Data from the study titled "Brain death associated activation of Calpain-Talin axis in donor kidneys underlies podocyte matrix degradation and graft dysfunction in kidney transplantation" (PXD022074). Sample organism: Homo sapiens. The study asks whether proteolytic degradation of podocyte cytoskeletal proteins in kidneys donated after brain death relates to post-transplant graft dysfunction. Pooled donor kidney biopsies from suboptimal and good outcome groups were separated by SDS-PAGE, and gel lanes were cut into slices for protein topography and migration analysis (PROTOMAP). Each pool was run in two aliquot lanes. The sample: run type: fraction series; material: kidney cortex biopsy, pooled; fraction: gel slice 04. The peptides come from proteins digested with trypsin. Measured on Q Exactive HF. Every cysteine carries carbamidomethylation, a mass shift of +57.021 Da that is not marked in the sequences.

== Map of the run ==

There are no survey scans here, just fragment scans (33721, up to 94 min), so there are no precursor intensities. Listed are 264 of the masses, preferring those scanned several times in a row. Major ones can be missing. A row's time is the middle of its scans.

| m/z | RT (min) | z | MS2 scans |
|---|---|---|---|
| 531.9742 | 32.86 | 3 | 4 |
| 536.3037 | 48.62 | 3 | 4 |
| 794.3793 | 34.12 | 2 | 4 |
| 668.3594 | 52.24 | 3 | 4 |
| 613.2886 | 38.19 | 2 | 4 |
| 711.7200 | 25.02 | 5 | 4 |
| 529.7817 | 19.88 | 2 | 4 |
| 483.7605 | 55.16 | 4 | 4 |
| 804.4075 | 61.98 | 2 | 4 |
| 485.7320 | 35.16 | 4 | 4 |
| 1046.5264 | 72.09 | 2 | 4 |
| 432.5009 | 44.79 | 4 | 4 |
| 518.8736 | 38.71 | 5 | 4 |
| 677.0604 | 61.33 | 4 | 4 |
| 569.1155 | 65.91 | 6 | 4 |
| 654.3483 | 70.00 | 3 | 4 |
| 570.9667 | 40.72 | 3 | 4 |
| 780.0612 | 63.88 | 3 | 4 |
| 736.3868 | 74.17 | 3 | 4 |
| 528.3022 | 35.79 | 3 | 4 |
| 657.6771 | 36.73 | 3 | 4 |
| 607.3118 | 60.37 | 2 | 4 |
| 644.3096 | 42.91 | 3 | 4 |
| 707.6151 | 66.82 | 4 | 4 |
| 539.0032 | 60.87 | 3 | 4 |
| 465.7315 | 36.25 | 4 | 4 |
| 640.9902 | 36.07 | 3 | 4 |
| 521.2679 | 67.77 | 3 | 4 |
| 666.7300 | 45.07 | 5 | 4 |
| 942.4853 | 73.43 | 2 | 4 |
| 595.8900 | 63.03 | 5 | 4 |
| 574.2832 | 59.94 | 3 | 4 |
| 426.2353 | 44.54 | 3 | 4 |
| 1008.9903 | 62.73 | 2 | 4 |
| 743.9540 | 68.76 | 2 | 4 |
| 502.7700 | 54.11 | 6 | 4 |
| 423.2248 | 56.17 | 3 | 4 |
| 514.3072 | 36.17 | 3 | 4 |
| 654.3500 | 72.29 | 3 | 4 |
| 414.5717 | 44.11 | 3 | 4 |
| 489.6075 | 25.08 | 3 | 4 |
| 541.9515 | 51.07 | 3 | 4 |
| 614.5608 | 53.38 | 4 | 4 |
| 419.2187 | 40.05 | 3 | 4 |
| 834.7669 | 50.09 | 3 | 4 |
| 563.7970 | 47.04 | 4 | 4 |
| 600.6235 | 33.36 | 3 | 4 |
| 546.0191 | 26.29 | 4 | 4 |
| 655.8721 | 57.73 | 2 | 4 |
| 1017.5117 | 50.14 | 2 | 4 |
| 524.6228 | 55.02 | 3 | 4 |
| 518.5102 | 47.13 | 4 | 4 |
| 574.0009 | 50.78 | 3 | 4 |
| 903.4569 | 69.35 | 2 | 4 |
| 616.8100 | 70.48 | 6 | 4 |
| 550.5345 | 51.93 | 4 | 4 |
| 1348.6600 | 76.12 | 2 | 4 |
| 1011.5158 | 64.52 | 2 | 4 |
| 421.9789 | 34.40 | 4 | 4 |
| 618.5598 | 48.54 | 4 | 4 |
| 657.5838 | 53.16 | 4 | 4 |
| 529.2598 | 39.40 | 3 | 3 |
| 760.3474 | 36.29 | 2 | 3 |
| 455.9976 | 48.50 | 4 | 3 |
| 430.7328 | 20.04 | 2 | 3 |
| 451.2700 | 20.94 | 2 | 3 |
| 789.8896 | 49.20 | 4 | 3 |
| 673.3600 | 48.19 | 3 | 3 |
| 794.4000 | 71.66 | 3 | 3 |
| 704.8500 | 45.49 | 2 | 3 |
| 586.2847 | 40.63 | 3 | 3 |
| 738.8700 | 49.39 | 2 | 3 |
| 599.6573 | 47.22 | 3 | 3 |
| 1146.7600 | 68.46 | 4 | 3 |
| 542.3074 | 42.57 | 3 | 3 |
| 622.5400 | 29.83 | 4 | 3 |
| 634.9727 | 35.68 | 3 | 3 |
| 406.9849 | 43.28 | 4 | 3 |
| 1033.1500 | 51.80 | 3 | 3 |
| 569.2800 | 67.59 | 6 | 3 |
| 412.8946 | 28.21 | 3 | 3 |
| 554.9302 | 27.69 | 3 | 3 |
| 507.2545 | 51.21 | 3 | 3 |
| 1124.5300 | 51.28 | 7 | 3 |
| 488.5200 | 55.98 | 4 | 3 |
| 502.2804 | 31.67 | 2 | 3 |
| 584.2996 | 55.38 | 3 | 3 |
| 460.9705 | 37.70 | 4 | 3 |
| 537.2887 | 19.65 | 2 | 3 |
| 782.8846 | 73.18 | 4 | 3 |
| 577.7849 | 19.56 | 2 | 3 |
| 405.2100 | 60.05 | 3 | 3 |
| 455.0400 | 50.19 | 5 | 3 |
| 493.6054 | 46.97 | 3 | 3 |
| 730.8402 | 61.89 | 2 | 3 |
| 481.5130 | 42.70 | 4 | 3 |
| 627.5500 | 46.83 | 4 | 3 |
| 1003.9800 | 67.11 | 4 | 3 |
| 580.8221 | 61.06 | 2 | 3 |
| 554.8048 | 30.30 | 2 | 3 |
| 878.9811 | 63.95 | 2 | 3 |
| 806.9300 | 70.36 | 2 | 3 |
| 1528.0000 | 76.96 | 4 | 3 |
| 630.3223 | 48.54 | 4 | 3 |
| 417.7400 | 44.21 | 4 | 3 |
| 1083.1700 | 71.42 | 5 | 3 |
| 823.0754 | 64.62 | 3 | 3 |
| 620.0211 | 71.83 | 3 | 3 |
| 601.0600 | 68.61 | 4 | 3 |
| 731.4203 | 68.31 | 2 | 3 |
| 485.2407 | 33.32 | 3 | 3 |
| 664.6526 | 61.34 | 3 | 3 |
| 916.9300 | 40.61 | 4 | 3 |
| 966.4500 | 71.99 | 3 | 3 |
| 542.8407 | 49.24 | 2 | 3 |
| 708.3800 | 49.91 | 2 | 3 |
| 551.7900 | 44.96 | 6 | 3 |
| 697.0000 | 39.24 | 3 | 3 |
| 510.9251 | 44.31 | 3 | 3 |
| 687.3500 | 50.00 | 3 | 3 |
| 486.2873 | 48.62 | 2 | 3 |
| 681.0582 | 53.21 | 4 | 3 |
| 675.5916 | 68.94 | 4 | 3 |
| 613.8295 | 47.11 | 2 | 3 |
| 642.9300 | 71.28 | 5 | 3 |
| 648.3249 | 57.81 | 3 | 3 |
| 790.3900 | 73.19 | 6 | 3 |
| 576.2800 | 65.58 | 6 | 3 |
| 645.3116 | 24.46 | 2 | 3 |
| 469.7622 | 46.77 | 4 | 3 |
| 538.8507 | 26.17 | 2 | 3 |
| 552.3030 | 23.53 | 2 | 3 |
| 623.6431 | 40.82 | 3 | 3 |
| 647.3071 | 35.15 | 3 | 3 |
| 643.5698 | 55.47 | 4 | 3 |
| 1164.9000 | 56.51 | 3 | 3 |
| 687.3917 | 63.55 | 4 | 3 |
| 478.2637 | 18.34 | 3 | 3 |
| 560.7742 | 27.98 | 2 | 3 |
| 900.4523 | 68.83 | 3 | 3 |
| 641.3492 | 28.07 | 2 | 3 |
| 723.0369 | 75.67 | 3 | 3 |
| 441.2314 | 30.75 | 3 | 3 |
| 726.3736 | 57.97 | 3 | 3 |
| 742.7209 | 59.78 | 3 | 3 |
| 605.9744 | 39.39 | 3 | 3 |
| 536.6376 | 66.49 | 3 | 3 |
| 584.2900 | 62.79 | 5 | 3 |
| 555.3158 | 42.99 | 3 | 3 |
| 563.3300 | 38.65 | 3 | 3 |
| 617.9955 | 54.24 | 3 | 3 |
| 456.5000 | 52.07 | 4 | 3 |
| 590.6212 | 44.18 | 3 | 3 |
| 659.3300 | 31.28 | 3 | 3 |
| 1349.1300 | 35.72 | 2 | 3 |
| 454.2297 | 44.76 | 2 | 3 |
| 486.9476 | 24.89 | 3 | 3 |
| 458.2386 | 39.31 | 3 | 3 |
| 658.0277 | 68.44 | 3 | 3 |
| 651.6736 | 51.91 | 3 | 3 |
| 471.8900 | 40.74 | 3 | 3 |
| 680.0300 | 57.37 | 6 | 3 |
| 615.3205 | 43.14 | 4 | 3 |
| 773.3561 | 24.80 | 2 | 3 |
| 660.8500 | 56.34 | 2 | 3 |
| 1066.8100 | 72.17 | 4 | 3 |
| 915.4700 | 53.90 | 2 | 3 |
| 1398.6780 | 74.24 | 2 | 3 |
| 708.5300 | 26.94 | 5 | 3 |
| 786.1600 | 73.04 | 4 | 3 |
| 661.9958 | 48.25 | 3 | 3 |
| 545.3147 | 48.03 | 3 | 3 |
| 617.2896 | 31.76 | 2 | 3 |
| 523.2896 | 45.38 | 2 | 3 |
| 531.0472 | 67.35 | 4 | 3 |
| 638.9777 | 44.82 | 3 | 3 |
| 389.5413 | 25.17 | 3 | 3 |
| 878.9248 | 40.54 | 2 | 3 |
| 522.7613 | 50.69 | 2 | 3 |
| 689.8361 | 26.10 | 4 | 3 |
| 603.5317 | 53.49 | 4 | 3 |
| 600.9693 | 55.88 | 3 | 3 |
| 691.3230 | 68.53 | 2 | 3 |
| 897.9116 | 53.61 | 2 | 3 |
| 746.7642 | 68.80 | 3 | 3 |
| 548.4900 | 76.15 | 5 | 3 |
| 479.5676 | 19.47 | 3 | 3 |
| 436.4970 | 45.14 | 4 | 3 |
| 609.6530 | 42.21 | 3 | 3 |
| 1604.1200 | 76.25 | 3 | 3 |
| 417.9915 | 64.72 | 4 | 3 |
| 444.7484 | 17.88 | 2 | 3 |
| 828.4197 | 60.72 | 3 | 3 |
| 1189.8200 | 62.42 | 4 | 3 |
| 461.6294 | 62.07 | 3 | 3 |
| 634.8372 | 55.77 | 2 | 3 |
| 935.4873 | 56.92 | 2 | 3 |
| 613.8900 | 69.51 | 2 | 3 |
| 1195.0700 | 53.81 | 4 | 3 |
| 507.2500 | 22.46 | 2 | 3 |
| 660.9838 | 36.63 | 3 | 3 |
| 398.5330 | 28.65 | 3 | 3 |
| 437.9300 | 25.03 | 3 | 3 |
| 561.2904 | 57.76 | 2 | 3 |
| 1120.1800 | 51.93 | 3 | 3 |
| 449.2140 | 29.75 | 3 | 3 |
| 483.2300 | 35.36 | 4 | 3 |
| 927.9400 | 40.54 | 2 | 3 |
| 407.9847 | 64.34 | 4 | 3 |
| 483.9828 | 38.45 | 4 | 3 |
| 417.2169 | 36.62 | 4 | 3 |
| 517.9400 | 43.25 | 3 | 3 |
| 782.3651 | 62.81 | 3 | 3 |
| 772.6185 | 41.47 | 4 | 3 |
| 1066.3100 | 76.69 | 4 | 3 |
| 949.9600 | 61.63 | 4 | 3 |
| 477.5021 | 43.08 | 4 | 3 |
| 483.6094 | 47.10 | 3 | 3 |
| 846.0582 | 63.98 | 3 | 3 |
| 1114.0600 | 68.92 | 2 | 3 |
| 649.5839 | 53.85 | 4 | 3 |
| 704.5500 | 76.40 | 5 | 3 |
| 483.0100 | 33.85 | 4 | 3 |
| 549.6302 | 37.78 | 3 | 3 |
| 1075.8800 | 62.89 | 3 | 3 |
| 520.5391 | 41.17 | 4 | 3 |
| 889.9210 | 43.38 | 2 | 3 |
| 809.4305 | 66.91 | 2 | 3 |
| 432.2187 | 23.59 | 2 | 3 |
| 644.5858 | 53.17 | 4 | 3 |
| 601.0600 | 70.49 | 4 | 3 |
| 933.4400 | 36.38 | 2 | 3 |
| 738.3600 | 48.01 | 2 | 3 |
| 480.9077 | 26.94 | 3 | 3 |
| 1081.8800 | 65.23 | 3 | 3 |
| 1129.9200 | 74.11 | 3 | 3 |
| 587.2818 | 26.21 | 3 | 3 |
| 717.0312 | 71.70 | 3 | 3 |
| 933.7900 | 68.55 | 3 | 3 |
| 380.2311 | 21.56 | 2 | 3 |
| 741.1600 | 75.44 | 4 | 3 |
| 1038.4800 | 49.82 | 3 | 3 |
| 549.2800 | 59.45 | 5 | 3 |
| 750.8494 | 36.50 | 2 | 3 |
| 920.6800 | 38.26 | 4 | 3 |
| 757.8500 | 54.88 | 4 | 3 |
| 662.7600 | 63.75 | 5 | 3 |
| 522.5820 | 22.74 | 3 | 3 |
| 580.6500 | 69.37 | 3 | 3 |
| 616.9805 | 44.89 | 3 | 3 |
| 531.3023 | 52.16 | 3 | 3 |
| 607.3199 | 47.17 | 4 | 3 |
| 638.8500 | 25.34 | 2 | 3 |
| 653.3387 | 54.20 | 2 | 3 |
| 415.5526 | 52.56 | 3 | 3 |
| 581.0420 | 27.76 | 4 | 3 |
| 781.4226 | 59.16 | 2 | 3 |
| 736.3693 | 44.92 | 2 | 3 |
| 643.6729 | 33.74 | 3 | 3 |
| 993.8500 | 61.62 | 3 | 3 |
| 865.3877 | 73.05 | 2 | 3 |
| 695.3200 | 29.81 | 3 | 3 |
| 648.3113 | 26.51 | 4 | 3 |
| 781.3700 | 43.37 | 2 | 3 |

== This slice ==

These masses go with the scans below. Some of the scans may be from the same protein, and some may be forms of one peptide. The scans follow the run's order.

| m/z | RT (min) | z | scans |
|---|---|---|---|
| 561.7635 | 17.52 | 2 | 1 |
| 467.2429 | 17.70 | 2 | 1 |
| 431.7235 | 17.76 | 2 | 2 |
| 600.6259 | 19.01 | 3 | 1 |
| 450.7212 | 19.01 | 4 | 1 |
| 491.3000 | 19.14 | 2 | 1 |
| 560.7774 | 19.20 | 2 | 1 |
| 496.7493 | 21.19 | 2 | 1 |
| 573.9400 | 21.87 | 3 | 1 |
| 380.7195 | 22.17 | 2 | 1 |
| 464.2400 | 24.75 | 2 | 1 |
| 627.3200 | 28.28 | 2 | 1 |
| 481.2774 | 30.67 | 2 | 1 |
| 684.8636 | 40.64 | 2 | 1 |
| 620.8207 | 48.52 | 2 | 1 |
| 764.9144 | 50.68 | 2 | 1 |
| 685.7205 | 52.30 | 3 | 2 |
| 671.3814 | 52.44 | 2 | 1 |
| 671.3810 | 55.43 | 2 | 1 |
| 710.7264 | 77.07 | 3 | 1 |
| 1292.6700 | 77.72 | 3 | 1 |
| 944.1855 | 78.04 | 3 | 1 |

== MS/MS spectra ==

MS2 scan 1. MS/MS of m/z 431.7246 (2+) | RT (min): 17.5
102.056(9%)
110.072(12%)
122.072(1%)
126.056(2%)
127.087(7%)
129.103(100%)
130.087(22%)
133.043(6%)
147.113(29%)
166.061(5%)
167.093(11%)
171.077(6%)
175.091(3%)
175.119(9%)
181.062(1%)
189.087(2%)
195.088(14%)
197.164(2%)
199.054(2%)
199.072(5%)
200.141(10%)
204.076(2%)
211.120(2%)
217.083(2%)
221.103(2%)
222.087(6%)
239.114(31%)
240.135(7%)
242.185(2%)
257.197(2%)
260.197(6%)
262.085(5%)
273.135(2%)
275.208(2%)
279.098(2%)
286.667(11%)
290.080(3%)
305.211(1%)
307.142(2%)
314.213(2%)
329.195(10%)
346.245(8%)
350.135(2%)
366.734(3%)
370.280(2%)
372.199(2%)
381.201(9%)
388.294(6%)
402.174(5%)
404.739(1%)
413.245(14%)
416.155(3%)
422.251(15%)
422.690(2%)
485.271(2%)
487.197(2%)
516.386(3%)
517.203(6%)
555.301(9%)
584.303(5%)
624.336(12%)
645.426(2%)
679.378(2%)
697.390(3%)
Ions assigned: 147.113: y1, 275.208: y2, 346.245: y3, 624.336: y5, 381.201: y6++, 239.114: b2, 402.174: b3, 517.203: b4, 129.103: y1-H2O, 130.087: y1-NH3, 257.197: y2-H2O, 372.199: y6-H2O++, 221.103: b2-H2O, 211.120: a2, 350.135: internal YDA, 416.155: internal HYD, 487.197: internal HYDA, 110.072: immonium H
Putative peptide: THYDAKK
Match confidence: confident, 99%
Next best: none in contention

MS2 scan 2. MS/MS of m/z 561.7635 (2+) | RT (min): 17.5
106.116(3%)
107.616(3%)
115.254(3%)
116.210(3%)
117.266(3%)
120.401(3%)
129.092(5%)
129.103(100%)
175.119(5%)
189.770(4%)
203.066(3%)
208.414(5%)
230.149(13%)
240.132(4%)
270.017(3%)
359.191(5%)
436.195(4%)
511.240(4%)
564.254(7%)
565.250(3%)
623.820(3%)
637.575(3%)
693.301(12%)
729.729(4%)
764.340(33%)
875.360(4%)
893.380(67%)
Ions assigned: 175.119: y1, 436.195: y3, 564.254: y4, 693.301: y5, 764.340: y6, 893.380: y7, 511.240: y8++, 230.149: b2, 359.191: b3, 875.360: y7-H2O
Putative peptide: TKEAEQTCR
Match confidence: confident, 99%
Next best: none in contention

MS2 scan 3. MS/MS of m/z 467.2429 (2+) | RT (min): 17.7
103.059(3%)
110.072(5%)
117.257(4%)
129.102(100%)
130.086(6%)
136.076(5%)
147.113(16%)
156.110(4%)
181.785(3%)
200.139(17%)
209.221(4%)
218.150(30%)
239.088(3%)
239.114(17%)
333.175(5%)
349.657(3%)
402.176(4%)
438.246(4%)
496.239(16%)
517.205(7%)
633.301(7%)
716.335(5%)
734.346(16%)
Ions assigned: 147.113: y1, 218.150: y2, 333.175: y3, 496.239: y4, 633.301: y5, 734.346: y6, 200.139: b2, 438.246: b4, 716.335: b6, 129.102: y1-H2O, 130.086: y1-NH3, 239.114: internal TH, 402.176: internal THY, 517.205: internal THYD, 110.072: immonium H, 136.076: immonium Y
Putative peptide: AKTHYDAK
Match confidence: confident, 99%
Next best: none in contention

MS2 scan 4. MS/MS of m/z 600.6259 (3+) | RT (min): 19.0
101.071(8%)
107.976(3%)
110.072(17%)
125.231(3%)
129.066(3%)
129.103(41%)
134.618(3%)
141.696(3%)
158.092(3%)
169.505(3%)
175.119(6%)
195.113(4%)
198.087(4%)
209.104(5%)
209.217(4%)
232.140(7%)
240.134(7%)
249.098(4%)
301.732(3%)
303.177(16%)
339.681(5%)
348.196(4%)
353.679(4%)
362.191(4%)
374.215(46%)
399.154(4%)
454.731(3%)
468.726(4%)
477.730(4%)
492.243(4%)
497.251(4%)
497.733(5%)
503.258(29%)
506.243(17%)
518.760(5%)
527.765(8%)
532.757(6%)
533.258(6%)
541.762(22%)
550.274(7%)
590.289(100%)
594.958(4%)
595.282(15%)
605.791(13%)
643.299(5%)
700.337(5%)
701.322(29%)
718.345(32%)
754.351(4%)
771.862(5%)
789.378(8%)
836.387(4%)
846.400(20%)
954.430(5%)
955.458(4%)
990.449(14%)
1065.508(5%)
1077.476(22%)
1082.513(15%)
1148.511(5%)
Ions assigned: 175.119: y1, 232.140: y2, 303.177: y3, 374.215: y4, 503.258: y5, 590.289: y6, 718.345: y7, 789.378: y8, 846.400: y9, 990.449: y11, 1077.476: y12, 1148.511: y13, 643.299: y14++, 771.862: y16++, 836.387: y17++, 362.191: b6++, 477.730: b9++, 506.243: b10++, 1082.513: b11, 541.762: b11++, 605.791: b12++, 158.092: y1-NH3, 700.337: y7-H2O, 701.322: y7-NH3, 240.134: b2-H2O, 353.679: b6-NH3++, 468.726: b9-H2O++, 497.733: b10-NH3++, 1065.508: b11-NH3, 532.757: b11-H2O++, 533.258: b11-NH3++, 594.958: p-NH3+++, 129.066: internal GA, 209.104: internal HA, 101.071: immonium Q, 110.072: immonium H
Putative peptide: KEKEHASGSGAQSEAAGR
Match confidence: confident, 99%
Next best: none in contention

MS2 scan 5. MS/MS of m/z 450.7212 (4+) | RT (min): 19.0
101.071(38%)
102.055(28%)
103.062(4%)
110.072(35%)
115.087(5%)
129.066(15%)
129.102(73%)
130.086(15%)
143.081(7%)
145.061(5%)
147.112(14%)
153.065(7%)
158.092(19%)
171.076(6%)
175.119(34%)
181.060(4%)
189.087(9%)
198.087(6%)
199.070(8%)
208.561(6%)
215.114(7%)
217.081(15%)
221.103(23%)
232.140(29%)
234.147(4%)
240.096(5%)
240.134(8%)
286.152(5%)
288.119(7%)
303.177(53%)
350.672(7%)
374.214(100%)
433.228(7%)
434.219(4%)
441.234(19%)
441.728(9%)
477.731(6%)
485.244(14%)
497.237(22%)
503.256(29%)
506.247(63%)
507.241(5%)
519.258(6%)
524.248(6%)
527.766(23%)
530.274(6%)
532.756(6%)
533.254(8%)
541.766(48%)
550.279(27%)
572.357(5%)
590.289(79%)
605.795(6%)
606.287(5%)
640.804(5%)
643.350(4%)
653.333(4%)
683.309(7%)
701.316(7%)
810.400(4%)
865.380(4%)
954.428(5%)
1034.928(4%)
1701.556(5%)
Same neutral mass as scan 4, in a different charge state and at about the same time. Shared peaks include that scan's b11++, b12++, y1, y2, y3, y4, y5 and y6.
Ions assigned: 175.119: y1, 232.140: y2, 303.177: y3, 374.214: y4, 503.256: y5, 590.289: y6, 434.219: b8++, 477.731: b9++, 506.247: b10++, 541.766: b11++, 605.795: b12++, 158.092: y1-NH3, 215.114: y2-NH3, 286.152: y3-NH3, 485.244: y5-H2O, 701.316: y7-NH3, 350.672: y7-H2O++, 240.134: b2-H2O, 497.237: b10-H2O++, 532.756: b11-H2O++, 533.254: b11-NH3++, 115.087: internal AA-CO, 129.066: internal GA, 143.081: internal AA, 145.061: internal SG, 189.087: internal SE-CO, 199.070: internal SE-H2O, 217.081: internal SE, 288.119: internal SEA, 524.248: internal EKEH, 101.071: immonium Q, 102.055: immonium E, 110.072: immonium H
Putative peptide: KEKEHASGSGAQSEAAGR
Match confidence: confident, 99%
Next best: none in contention

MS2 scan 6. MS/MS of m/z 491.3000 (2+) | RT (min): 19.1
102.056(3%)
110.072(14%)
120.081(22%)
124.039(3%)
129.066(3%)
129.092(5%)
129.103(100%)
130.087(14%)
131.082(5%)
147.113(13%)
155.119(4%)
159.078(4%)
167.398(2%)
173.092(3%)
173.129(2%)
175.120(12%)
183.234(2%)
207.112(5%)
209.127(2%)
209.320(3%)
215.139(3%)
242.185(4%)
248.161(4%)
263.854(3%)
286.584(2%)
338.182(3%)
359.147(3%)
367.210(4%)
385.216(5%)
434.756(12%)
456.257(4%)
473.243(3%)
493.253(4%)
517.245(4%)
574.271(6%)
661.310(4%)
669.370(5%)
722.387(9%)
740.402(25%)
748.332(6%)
Ions assigned: 147.113: y1, 248.161: y2, 385.216: y3, 456.257: y4, 669.370: y6, 740.402: y7, 434.756: y8++, 242.185: b2, 129.103: y1-H2O, 130.087: y1-NH3, 367.210: y3-H2O, 722.387: y7-H2O, 110.072: immonium H
Putative peptide: IKANVAHTK
Match confidence: probable, 90%
Next best: none in contention

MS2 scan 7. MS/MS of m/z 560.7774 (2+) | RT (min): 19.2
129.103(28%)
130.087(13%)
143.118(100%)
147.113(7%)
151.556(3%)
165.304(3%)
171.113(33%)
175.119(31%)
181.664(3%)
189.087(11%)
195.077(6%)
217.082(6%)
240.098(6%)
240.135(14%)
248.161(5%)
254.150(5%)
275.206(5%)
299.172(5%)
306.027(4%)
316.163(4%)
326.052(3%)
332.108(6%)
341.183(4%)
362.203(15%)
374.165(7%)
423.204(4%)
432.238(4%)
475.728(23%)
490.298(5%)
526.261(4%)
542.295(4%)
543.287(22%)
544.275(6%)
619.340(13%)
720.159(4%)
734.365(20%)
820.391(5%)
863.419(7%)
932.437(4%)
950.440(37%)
Ions assigned: 147.113: y1, 248.161: y2, 362.203: y3, 490.298: y4, 619.340: y5, 734.365: y6, 863.419: y7, 950.440: y8, 475.728: y8++, 171.113: b2, 129.103: y1-H2O, 130.087: y1-NH3, 423.204: y7-H2O++, 932.437: y8-H2O, 240.135: b3-H2O, 143.118: a2, 189.087: internal SE-CO, 217.082: internal SE, 332.108: internal SED
Putative peptide: GLSEDEKNTK
Match confidence: confident, 99%
Next best: none in contention

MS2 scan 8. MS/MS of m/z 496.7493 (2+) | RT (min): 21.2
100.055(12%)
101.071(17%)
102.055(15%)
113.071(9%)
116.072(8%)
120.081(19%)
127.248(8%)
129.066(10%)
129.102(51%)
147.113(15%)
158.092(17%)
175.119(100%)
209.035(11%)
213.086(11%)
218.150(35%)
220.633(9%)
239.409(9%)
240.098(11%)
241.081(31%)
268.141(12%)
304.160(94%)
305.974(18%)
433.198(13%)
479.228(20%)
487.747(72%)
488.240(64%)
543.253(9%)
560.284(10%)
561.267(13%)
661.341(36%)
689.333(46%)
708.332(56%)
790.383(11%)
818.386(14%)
Ions assigned: 175.119: y1, 304.160: y2, 433.198: y3, 561.267: y4, 708.332: y5, 560.284: b4, 689.333: b5, 818.386: b6, 158.092: y1-NH3, 543.253: y4-H2O, 268.141: b2-NH3, 101.071: a1, 661.341: a5, 790.383: a6, 487.747: p-H2O++, 488.240: p-NH3++, 102.055: immonium E, 120.081: immonium F
Putative peptide: QRFQEER
Match confidence: confident, 99%
Next best: none in contention

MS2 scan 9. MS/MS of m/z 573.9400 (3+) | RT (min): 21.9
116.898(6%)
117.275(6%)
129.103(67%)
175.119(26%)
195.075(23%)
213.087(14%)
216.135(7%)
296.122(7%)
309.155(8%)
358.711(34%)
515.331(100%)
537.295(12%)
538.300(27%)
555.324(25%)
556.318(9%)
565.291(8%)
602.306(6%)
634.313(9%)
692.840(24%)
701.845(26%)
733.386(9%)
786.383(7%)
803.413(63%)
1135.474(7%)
Ions assigned: no ion series assigned
Putative peptide: unknown

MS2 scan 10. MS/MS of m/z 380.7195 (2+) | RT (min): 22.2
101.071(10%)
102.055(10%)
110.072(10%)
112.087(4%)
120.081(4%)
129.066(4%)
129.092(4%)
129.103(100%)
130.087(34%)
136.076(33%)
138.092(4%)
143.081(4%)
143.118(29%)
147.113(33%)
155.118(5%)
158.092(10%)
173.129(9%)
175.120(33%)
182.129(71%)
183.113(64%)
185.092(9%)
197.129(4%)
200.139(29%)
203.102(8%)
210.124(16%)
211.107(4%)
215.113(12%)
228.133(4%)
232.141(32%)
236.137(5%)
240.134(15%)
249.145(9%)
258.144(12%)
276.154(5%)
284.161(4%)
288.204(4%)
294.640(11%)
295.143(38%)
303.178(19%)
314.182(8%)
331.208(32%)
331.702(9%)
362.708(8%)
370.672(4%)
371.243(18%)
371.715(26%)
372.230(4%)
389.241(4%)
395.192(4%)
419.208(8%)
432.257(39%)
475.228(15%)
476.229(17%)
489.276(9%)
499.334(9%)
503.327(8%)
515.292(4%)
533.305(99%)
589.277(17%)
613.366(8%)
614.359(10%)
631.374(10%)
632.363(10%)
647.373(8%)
Ions assigned: 175.120: y1, 232.141: y2, 331.208: y3, 432.257: y4, 533.305: y5, 632.363: y6, 228.133: b2, 158.092: y1-NH3, 215.113: y2-NH3, 314.182: y3-NH3, 515.292: y5-H2O, 614.359: y6-H2O, 210.124: b2-H2O, 211.107: b2-NH3, 101.071: a1, 200.139: a2, 371.715: p-H2O++, 240.134: internal TVG-H2O, 258.144: internal TVG, 112.087: immonium R-NH3
Putative peptide: QVTTVGR
Match confidence: confident, 99%
Next best: none in contention

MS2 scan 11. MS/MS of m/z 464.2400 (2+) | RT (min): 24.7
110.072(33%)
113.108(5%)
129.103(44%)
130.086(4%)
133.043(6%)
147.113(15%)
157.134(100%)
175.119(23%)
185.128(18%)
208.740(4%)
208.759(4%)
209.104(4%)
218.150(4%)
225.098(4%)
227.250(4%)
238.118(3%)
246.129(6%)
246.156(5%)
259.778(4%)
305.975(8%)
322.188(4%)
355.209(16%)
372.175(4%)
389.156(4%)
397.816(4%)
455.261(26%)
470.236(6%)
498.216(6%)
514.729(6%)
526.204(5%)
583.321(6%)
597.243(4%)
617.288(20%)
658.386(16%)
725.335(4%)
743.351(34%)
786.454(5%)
Ions assigned: 147.113: y1, 218.150: y2, 355.209: y3, 470.236: y4, 583.321: y5, 743.351: y6, 372.175: y6++, 185.128: b2, 129.103: y1-H2O, 130.086: y1-NH3, 725.335: y6-H2O, 157.134: a2, 209.104: internal HA, 526.204: internal CLDH, 110.072: immonium H, 133.043: immonium C(cam)
Putative peptide: AICLDHAK
Match confidence: confident, 99%
Next best: none in contention

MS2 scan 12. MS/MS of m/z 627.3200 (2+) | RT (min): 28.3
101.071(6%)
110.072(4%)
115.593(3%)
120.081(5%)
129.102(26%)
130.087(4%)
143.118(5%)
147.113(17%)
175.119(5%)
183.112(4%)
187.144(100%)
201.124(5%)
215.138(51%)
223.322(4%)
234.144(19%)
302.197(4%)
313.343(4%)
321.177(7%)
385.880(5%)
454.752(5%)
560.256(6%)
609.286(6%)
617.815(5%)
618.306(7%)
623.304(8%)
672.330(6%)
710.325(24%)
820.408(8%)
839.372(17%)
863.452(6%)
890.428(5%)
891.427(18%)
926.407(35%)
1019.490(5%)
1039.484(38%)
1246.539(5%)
Ions assigned: 147.113: y1, 234.144: y2, 321.177: y3, 623.304: y6, 710.325: y7, 839.372: y8, 926.407: y9, 1039.484: y10, 215.138: b2, 129.102: y1-H2O, 130.087: y1-NH3, 187.144: a2, 618.306: p-H2O++, 183.112: internal LS-H2O, 201.124: internal LS, 101.071: immonium Q
Putative peptide: TLLSESSSQSSK
Match confidence: probable, 90%
Next best: none in contention

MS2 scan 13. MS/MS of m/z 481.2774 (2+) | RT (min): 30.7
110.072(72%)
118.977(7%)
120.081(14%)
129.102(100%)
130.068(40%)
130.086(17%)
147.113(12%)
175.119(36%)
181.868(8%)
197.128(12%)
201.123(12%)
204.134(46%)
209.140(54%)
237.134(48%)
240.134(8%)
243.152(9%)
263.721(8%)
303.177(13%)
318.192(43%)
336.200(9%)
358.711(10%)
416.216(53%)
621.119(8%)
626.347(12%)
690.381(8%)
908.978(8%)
Ions assigned: 147.113: y1, 204.134: y2, 416.216: y4, 626.347: y6, 237.134: b2, 336.200: b3, 129.102: y1-H2O, 130.086: y1-NH3, 318.192: b3-H2O, 209.140: a2, 197.128: internal VP, 110.072: immonium H
Putative peptide: HVVPLPDGK
Match confidence: confident, 99%
Next best: none in contention

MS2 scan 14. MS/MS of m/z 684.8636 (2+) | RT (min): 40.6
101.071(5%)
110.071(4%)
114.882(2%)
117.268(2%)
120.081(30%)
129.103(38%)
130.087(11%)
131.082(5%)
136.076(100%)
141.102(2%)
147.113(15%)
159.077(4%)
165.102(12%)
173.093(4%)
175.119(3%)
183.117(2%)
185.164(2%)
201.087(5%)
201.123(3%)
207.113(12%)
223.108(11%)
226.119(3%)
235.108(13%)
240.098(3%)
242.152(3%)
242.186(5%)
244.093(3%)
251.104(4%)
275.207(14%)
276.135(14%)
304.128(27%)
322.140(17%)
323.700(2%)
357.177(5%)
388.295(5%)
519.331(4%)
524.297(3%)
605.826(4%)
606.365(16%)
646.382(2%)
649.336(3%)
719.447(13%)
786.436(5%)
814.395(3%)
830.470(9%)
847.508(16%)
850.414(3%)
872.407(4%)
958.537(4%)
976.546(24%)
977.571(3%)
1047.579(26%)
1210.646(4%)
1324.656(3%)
Ions assigned: 147.113: y1, 275.207: y2, 388.295: y3, 519.331: y4, 606.365: y5, 719.447: y6, 847.508: y7, 976.546: y8, 1047.579: y9, 524.297: y9++, 1210.646: y10, 605.826: y10++, 649.336: y11++, 159.077: b2, 322.140: b3, 129.103: y1-H2O, 130.087: y1-NH3, 830.470: y7-NH3, 958.537: y8-H2O, 304.128: b3-H2O, 131.082: a2, 173.093: internal AE-CO, 201.087: internal AE, 201.123: internal LS, 207.113: internal YA-CO, 223.108: internal SY-CO, 235.108: internal YA, 242.152: internal QL, 242.186: internal LK, 251.104: internal SY, 101.071: immonium Q, 136.076: immonium Y
Putative peptide: ASYAEQLSMLKK
Match confidence: confident, 99%
Next best: none in contention

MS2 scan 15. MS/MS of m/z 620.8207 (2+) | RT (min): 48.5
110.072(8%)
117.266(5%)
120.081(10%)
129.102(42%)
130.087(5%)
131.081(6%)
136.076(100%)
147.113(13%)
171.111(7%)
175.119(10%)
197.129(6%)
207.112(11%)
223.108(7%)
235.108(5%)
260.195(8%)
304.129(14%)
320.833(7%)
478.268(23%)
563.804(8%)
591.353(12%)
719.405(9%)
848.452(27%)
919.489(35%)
Against scan 14, the neutral mass is about 128.09 Da lighter. Shared peaks include that scan's y1. Moved by the same mass: that scan's y5 to 478.268 (y4 here), y6 to 591.353 (y5 here), y7 to 719.405 (y6 here), y8 to 848.452 (y7 here), y9 to 919.489 (y8 here).
Ions assigned: 147.113: y1, 260.195: y2, 478.268: y4, 591.353: y5, 719.405: y6, 848.452: y7, 919.489: y8, 129.102: y1-H2O, 130.087: y1-NH3, 304.129: b3-H2O, 131.081: a2, 207.112: internal YA-CO, 235.108: internal YA, 136.076: immonium Y
Putative peptide: ASYAEQLSMLK
Match confidence: probable, 90%
Next best: none in contention

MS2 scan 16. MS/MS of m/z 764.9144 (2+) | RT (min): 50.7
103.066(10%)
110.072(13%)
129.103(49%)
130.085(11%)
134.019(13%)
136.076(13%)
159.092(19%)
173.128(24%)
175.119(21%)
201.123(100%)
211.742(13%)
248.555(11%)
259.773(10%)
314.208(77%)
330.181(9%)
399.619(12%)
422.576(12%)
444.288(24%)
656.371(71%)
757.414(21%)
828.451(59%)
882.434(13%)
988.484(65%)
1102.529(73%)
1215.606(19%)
Ions assigned: 175.119: y1, 444.288: y4, 656.371: y6, 757.414: y7, 828.451: y8, 988.484: y9, 1102.529: y10, 1215.606: y11, 201.123: b2, 314.208: b3, 173.128: a2
Putative peptide: SILLNCATPDAVVR
Match confidence: confident, 99%
Next best: none in contention

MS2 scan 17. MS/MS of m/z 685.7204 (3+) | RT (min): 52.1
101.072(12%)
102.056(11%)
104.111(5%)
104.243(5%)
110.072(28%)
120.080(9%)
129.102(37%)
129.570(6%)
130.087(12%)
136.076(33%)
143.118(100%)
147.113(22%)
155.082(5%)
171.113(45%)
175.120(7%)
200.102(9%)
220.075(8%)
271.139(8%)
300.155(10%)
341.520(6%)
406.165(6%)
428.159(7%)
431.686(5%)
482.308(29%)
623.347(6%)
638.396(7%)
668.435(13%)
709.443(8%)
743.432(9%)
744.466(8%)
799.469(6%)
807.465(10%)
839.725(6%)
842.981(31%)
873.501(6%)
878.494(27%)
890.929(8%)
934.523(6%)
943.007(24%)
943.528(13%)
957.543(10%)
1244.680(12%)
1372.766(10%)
Ions assigned: 147.113: y1, 744.466: y6, 873.501: y7, 1244.680: y10, 1372.766: y11, 743.432: y12++, 807.465: y13++, 842.981: y14++, 878.494: y15++, 943.007: y16++, 171.113: b2, 300.155: b3, 129.102: y1-H2O, 130.087: y1-NH3, 934.523: y16-NH3++, 143.118: a2, 200.102: internal AQ, 271.139: internal AAQ, 101.072: immonium Q, 102.056: immonium E
Putative peptide: GLEAAQIKELEELRQTVK
Match confidence: confident, 99%
Next best: none in contention

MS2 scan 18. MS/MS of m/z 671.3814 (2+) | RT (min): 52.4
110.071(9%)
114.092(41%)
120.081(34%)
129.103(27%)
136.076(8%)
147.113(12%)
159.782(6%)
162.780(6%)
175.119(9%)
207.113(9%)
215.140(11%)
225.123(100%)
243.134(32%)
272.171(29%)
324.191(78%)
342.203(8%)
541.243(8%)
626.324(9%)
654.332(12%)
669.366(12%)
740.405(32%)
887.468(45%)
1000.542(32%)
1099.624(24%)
Ions assigned: 175.119: y1, 1099.624: y9, 243.134: b2, 342.203: b3, 225.123: b2-H2O, 324.191: b3-H2O, 215.140: a2
Putative peptide: LEVNEAELLRR
Match confidence: probable, 90%
Next best: none in contention

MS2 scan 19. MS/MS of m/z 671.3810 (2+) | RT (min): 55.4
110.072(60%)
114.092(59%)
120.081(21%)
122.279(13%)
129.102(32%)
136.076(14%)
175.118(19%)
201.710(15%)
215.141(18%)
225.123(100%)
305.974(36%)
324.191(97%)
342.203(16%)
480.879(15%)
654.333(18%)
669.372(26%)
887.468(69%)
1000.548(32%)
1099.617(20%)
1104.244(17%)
Same precursor as scan 18, but 3 min later. The peaks in common include scan 18's b3, y1 and y9.
Ions assigned: 175.118: y1, 1000.548: y8, 1099.617: y9, 342.203: b3, 225.123: b2-H2O, 324.191: b3-H2O, 215.141: a2
Putative peptide: LEVNEAELLRR
Match confidence: probable, 90%
Next best: none in contention

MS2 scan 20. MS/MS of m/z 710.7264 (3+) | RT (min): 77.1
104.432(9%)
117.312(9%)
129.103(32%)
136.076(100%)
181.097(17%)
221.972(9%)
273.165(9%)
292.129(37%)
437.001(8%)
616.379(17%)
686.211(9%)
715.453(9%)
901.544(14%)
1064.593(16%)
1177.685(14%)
Ions assigned: 616.379: y5, 715.453: y6, 901.544: y8, 1064.593: y9, 1177.685: y10, 292.129: b2, 136.076: immonium Y
Putative peptide: YQYAELGKLYSVVSQLIR
Match confidence: probable, 90%
Next best: none in contention

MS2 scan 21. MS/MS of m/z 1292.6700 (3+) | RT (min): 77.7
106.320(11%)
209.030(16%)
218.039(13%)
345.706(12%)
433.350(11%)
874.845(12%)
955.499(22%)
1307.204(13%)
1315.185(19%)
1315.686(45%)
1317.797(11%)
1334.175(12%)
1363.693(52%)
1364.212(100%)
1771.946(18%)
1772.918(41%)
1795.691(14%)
Ions assigned: 1771.946: y16, 1315.185: y24++, 1363.693: y25++, 1315.686: y24++ 13C
Putative peptide: LLTCN(deam)GVYLNPPPGQDHLLPEAEEITMISIQLAAR via the M+1 peak
Match confidence: unlikely, 20%
Next best: LLTCNGVYLNPPPGQDHLLPEAEEITMISIQLAAR via the M+2 peak, unlikely, 20%; LLTCNGVYLNPPPGQDHLLPEAEEITMISIQ(deam)LAAR via the M+1 peak, unlikely, 10%
Either deamidation, or the instrument picked a heavier isotope.

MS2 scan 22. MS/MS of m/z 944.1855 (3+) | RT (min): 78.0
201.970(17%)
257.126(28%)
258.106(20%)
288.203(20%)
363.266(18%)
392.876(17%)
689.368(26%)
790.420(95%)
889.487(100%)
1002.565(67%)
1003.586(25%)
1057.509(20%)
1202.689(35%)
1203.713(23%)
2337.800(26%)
Ions assigned: 288.203: y2, 689.368: y5, 790.420: y6, 889.487: y7, 1002.565: y8, 1202.689: y10, 257.126: b2, 1057.509: b10-NH3, 258.106: internal AGE
Putative peptide: QQSVSTKDSLIAGEALSLLVTCLQLR
Match confidence: probable, 90%
Next best: none in contention

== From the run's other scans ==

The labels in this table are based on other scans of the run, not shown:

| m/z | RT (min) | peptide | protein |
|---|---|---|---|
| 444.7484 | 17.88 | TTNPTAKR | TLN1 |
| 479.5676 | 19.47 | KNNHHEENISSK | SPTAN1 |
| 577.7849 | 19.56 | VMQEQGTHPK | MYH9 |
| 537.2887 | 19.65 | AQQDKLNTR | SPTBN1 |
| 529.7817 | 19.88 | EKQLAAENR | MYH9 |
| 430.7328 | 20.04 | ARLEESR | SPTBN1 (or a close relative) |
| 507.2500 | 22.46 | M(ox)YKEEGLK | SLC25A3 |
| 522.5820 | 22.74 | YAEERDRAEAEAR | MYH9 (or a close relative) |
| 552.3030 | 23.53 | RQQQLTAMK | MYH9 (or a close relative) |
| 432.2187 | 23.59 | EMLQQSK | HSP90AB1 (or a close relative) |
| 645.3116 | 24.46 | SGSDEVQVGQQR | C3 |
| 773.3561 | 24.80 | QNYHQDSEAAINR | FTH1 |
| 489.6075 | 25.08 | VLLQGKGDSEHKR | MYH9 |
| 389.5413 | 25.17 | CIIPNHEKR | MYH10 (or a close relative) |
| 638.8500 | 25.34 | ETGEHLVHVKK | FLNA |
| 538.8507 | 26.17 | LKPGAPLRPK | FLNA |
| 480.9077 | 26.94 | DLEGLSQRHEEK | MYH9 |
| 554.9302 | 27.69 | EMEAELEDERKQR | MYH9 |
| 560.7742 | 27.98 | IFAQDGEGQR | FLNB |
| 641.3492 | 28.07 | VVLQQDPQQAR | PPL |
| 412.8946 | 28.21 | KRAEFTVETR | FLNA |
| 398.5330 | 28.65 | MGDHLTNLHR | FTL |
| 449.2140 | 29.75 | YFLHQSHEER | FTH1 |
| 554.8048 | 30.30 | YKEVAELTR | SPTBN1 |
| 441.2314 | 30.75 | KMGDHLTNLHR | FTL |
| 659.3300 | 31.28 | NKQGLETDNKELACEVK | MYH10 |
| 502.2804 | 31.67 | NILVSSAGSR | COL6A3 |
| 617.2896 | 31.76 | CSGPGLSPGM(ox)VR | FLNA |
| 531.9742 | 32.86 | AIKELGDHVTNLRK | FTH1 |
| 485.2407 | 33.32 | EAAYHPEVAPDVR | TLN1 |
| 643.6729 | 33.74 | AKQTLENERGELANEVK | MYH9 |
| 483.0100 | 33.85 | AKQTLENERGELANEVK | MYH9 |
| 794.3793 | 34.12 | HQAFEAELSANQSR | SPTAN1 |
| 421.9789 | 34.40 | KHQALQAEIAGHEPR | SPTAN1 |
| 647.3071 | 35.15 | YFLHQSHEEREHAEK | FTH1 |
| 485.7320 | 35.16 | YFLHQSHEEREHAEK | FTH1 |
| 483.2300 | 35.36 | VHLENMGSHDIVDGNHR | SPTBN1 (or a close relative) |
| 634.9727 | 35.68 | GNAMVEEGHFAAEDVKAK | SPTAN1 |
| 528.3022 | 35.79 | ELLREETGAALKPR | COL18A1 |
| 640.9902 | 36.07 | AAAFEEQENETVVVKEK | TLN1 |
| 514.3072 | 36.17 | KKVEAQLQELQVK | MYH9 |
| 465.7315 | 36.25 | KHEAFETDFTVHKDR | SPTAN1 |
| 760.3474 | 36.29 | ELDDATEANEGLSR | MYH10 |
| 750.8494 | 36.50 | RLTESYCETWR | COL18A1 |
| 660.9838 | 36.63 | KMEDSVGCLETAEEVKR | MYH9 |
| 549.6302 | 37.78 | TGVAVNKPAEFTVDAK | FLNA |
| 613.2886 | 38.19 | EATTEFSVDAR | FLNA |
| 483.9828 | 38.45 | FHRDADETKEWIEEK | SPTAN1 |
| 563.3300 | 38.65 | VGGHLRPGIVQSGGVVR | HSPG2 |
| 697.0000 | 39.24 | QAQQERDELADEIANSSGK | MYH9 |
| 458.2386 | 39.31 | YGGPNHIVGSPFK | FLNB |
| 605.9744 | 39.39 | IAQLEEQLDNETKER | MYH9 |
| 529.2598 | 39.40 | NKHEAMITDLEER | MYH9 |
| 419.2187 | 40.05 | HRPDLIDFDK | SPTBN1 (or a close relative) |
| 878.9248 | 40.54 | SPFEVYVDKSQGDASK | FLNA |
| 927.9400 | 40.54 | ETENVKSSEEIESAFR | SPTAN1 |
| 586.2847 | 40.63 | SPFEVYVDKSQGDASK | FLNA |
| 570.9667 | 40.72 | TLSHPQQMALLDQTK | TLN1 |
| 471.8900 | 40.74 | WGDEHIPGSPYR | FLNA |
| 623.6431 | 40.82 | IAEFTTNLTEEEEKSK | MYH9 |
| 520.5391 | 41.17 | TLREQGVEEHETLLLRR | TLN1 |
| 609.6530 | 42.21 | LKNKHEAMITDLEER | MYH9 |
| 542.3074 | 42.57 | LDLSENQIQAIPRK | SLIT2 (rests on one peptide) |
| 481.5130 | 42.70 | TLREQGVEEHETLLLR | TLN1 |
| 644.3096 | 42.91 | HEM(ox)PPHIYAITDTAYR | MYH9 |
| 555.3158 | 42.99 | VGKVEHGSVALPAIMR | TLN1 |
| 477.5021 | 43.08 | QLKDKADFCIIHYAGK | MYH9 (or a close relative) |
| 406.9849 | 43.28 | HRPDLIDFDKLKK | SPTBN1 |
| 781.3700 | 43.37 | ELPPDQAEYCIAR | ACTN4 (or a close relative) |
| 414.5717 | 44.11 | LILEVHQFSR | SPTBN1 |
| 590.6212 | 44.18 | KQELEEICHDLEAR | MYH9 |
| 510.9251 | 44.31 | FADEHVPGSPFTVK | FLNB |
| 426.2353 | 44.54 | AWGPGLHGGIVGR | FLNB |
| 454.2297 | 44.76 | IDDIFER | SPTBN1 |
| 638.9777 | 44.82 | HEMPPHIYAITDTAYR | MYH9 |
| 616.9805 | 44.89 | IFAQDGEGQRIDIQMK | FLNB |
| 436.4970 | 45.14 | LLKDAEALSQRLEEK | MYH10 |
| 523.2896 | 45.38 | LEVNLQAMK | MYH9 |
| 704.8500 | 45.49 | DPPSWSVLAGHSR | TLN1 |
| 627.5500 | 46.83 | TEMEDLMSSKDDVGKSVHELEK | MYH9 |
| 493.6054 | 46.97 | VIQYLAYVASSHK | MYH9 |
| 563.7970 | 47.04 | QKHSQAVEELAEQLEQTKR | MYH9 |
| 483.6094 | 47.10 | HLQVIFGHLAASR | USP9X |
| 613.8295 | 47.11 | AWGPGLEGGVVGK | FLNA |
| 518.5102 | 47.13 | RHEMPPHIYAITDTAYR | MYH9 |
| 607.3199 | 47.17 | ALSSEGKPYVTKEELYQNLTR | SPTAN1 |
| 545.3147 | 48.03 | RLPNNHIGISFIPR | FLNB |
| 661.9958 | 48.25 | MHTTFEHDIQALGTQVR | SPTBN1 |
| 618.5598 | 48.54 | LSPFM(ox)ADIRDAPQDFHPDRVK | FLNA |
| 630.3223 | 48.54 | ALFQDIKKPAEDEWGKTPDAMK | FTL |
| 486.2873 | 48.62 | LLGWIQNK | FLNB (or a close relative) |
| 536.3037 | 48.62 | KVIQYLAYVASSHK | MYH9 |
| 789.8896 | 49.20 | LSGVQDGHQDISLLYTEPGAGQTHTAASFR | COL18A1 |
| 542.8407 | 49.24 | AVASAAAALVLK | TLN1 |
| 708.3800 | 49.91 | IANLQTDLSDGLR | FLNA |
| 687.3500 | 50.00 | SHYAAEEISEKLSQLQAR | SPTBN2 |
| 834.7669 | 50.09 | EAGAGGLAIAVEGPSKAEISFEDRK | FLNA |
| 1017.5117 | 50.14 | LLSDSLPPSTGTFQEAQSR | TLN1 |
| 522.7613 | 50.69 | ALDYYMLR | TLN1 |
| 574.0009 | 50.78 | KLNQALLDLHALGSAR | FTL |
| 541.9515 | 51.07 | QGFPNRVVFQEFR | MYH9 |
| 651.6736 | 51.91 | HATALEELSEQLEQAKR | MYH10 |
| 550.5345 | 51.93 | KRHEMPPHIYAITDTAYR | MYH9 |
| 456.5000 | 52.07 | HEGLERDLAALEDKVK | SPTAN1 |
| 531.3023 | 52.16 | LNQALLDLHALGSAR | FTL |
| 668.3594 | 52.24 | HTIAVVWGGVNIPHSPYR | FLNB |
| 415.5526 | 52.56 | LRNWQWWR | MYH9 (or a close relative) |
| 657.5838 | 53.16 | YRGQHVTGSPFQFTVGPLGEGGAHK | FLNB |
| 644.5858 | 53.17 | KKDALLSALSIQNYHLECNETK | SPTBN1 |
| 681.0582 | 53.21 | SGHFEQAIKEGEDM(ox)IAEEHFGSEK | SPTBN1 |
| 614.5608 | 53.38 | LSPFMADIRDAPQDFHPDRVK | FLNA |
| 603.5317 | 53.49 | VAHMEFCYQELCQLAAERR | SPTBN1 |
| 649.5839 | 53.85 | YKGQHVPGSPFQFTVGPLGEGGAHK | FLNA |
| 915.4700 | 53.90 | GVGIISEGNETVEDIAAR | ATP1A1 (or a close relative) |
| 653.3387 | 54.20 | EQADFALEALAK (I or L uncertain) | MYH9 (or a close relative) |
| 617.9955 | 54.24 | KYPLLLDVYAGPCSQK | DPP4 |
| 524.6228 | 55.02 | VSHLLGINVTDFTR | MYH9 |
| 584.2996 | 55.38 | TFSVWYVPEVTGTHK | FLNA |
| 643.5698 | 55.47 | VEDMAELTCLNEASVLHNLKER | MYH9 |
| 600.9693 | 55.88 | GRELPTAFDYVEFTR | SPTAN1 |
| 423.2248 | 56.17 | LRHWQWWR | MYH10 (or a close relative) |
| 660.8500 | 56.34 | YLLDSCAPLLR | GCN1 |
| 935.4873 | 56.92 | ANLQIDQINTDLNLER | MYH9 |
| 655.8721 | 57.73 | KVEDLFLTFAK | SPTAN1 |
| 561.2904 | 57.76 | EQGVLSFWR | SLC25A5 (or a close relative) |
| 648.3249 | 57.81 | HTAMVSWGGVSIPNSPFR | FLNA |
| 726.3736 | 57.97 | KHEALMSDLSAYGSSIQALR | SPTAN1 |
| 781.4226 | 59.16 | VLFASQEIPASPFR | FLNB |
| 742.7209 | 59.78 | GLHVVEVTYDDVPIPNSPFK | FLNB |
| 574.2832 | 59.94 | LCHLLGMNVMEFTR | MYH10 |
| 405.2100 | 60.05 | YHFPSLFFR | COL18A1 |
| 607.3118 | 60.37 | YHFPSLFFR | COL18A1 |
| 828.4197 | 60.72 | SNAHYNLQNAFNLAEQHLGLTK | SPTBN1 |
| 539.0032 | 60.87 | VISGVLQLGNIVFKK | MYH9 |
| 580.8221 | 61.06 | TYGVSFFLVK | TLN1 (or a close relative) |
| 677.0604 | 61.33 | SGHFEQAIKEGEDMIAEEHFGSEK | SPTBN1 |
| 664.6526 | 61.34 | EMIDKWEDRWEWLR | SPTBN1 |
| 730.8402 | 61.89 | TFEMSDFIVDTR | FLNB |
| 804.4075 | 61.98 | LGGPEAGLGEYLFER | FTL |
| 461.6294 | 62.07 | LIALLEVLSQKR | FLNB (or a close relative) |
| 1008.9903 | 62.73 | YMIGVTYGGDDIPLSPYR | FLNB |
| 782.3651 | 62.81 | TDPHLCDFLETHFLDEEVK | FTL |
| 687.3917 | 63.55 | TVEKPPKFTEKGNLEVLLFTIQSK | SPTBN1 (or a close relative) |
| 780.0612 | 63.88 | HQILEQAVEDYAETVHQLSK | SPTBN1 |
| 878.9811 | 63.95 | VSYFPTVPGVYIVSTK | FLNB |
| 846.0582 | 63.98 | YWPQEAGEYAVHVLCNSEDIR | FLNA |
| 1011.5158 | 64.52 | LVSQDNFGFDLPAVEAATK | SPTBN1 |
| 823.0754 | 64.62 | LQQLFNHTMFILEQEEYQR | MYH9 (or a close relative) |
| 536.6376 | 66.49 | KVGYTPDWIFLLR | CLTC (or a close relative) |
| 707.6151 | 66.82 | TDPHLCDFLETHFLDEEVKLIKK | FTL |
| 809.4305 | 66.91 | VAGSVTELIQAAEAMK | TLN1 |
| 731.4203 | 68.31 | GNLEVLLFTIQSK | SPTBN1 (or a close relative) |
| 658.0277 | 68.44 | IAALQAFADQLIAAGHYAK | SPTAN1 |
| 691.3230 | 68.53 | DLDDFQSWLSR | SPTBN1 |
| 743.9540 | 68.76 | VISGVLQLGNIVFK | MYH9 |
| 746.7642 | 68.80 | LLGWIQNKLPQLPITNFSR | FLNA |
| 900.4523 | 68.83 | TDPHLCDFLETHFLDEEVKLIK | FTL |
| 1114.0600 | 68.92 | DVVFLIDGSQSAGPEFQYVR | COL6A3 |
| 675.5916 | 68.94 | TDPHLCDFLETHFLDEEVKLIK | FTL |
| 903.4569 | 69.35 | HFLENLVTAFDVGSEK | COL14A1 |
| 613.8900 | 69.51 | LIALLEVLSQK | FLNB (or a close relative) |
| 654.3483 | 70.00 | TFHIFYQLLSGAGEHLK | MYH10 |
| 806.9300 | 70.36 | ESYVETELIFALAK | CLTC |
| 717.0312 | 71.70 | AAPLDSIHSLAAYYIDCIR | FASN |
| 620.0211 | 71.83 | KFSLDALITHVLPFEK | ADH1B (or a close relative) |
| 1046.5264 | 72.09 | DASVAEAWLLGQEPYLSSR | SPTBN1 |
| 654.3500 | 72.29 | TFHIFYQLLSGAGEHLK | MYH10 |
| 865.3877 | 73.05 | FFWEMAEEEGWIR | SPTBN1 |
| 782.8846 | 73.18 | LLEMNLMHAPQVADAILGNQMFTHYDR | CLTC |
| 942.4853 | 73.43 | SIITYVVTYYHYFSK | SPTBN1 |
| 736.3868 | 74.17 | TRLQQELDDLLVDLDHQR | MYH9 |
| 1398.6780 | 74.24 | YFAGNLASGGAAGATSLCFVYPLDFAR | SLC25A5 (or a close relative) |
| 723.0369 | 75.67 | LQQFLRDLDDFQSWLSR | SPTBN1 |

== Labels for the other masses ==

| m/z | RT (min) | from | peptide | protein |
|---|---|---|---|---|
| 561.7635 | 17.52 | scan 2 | TKEAEQTCR | NUMA1 |
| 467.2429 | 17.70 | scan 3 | AKTHYDAK | NUMA1 |
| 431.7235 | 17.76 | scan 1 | THYDAKK | NUMA1 (or a close relative) |
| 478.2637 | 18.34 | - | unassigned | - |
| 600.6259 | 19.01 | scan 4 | KEKEHASGSGAQSEAAGR | NUMA1 |
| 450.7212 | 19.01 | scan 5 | KEKEHASGSGAQSEAAGR | NUMA1 |
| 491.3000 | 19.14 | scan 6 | IKANVAHTK | USP9X |
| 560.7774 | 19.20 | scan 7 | GLSEDEKNTK | HECTD1 |
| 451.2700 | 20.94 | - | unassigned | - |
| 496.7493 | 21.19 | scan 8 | QRFQEER | NUMA1 |
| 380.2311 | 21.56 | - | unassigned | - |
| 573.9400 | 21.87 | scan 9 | unassigned | - |
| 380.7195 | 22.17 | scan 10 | QVTTVGR | SLC43A2 |
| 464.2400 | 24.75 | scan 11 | AICLDHAK | USP9X |
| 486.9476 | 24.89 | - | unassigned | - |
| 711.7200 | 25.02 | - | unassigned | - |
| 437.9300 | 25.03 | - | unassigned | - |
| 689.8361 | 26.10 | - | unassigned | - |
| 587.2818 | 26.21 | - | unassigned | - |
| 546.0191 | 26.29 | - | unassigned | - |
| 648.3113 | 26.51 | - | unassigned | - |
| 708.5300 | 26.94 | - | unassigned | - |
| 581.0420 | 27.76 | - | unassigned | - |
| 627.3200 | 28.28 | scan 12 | TLLSESSSQSSK | USP24 |
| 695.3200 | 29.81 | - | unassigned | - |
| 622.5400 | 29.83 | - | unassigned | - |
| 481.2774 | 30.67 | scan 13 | HVVPLPDGK | RNF213 |
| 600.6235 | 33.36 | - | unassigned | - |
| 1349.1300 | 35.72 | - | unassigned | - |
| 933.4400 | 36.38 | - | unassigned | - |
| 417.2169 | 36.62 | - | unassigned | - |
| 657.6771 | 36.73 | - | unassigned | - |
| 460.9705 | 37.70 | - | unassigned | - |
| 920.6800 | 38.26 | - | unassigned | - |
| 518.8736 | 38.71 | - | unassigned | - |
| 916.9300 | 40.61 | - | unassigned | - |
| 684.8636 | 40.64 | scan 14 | ASYAEQLSMLKK | NUMA1 |
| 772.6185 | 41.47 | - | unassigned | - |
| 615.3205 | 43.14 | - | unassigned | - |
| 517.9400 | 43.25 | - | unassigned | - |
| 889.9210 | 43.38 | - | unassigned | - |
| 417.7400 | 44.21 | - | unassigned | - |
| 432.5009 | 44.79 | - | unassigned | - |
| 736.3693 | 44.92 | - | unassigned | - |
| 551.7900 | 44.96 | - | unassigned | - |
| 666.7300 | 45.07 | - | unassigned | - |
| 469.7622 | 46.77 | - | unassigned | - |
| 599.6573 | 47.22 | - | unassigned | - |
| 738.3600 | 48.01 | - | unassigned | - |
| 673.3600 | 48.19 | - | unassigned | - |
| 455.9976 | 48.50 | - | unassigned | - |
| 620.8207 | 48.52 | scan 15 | ASYAEQLSMLK | NUMA1 |
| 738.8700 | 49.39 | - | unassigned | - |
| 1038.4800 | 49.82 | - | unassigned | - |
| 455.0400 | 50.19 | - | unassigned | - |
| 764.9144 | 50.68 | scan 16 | SILLNCATPDAVVR | RNF213 |
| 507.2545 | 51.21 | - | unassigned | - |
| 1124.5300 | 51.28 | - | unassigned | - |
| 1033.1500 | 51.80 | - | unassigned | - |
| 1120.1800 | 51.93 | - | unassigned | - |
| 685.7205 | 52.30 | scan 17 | GLEAAQIKELEELRQTVK | NUMA1 |
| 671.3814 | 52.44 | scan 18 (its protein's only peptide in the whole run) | LEVNEAELLRR | CAVIN1 (rests on one peptide) |
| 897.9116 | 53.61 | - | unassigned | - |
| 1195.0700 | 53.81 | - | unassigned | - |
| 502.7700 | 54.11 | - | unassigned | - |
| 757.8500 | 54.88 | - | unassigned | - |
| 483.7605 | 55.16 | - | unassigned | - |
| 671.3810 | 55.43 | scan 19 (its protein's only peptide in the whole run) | LEVNEAELLRR | CAVIN1 (rests on one peptide) |
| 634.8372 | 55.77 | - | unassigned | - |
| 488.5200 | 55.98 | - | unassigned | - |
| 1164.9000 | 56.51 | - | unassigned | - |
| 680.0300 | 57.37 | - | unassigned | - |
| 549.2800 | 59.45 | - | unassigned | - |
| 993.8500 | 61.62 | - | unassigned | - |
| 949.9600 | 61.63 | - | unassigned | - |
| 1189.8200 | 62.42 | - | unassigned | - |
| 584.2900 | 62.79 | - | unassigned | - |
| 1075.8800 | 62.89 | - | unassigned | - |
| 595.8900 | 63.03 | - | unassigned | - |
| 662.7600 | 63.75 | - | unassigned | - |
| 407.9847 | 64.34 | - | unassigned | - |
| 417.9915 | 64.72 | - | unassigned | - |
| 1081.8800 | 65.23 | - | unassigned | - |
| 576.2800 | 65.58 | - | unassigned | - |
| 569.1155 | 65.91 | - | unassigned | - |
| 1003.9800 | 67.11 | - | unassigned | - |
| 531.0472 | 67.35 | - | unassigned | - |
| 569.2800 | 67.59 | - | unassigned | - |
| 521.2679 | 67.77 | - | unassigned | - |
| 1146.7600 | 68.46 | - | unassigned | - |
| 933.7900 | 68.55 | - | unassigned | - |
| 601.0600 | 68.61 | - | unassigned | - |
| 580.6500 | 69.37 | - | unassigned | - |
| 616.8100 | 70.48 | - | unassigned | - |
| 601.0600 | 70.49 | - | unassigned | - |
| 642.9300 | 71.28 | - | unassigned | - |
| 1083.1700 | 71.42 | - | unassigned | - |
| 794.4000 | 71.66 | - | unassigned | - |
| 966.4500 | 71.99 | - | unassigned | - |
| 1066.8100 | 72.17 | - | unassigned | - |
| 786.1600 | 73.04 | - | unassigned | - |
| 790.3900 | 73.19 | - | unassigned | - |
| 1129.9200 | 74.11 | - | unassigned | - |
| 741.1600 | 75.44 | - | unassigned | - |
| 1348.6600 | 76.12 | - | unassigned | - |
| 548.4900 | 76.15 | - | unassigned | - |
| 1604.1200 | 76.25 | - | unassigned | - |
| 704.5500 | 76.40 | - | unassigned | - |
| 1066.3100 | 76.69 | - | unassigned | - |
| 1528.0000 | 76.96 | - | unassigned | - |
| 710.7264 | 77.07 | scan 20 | YQYAELGKLYSVVSQLIR | USP9X (or a close relative) |
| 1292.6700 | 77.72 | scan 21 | LLTCN(deam)GVYLNPPPGQDHLLPEAEEITMISIQLAAR via the M+1 peak (only a guess) | USP9X, if the peptide is right |
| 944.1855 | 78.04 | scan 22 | QQSVSTKDSLIAGEALSLLVTCLQLR | USP24 |

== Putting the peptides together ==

- Scans 1, 2, 3, 4, 5, 8, 14, 15 and 17: 8 peptides of Nuclear mitotic apparatus protein 1 (NUMA1, Q14980). These scans cover residues 1071-1088, 1097-1114, 1431-1442, 1524-1530, 1617-1625 and 1666-1674 of its 2115 residues. 1 of the peptides could also come from a close relative.
- Scans 6, 11 and 20: 3 peptides of Ubiquitin carboxyl-terminal hydrolase 9X (USP9X, Q93008). These scans cover residues 923-931, 1059-1066 and 2220-2237 of its 2554 residues. 1 of the peptides could also come from a close relative. Scan 21 may belong here too.
- Scans 12 and 22: 2 peptides of Ubiquitin carboxyl-terminal hydrolase 24 (USP24, Q9UPU5). These scans cover residues 1129-1140 and 1396-1421 of its 2620 residues.
- Scans 13 and 16: 2 peptides of E3 ubiquitin-protein ligase RNF213 (RNF213, Q63HN8). These scans cover residues 597-605 and 3256-3269 of its 5207 residues.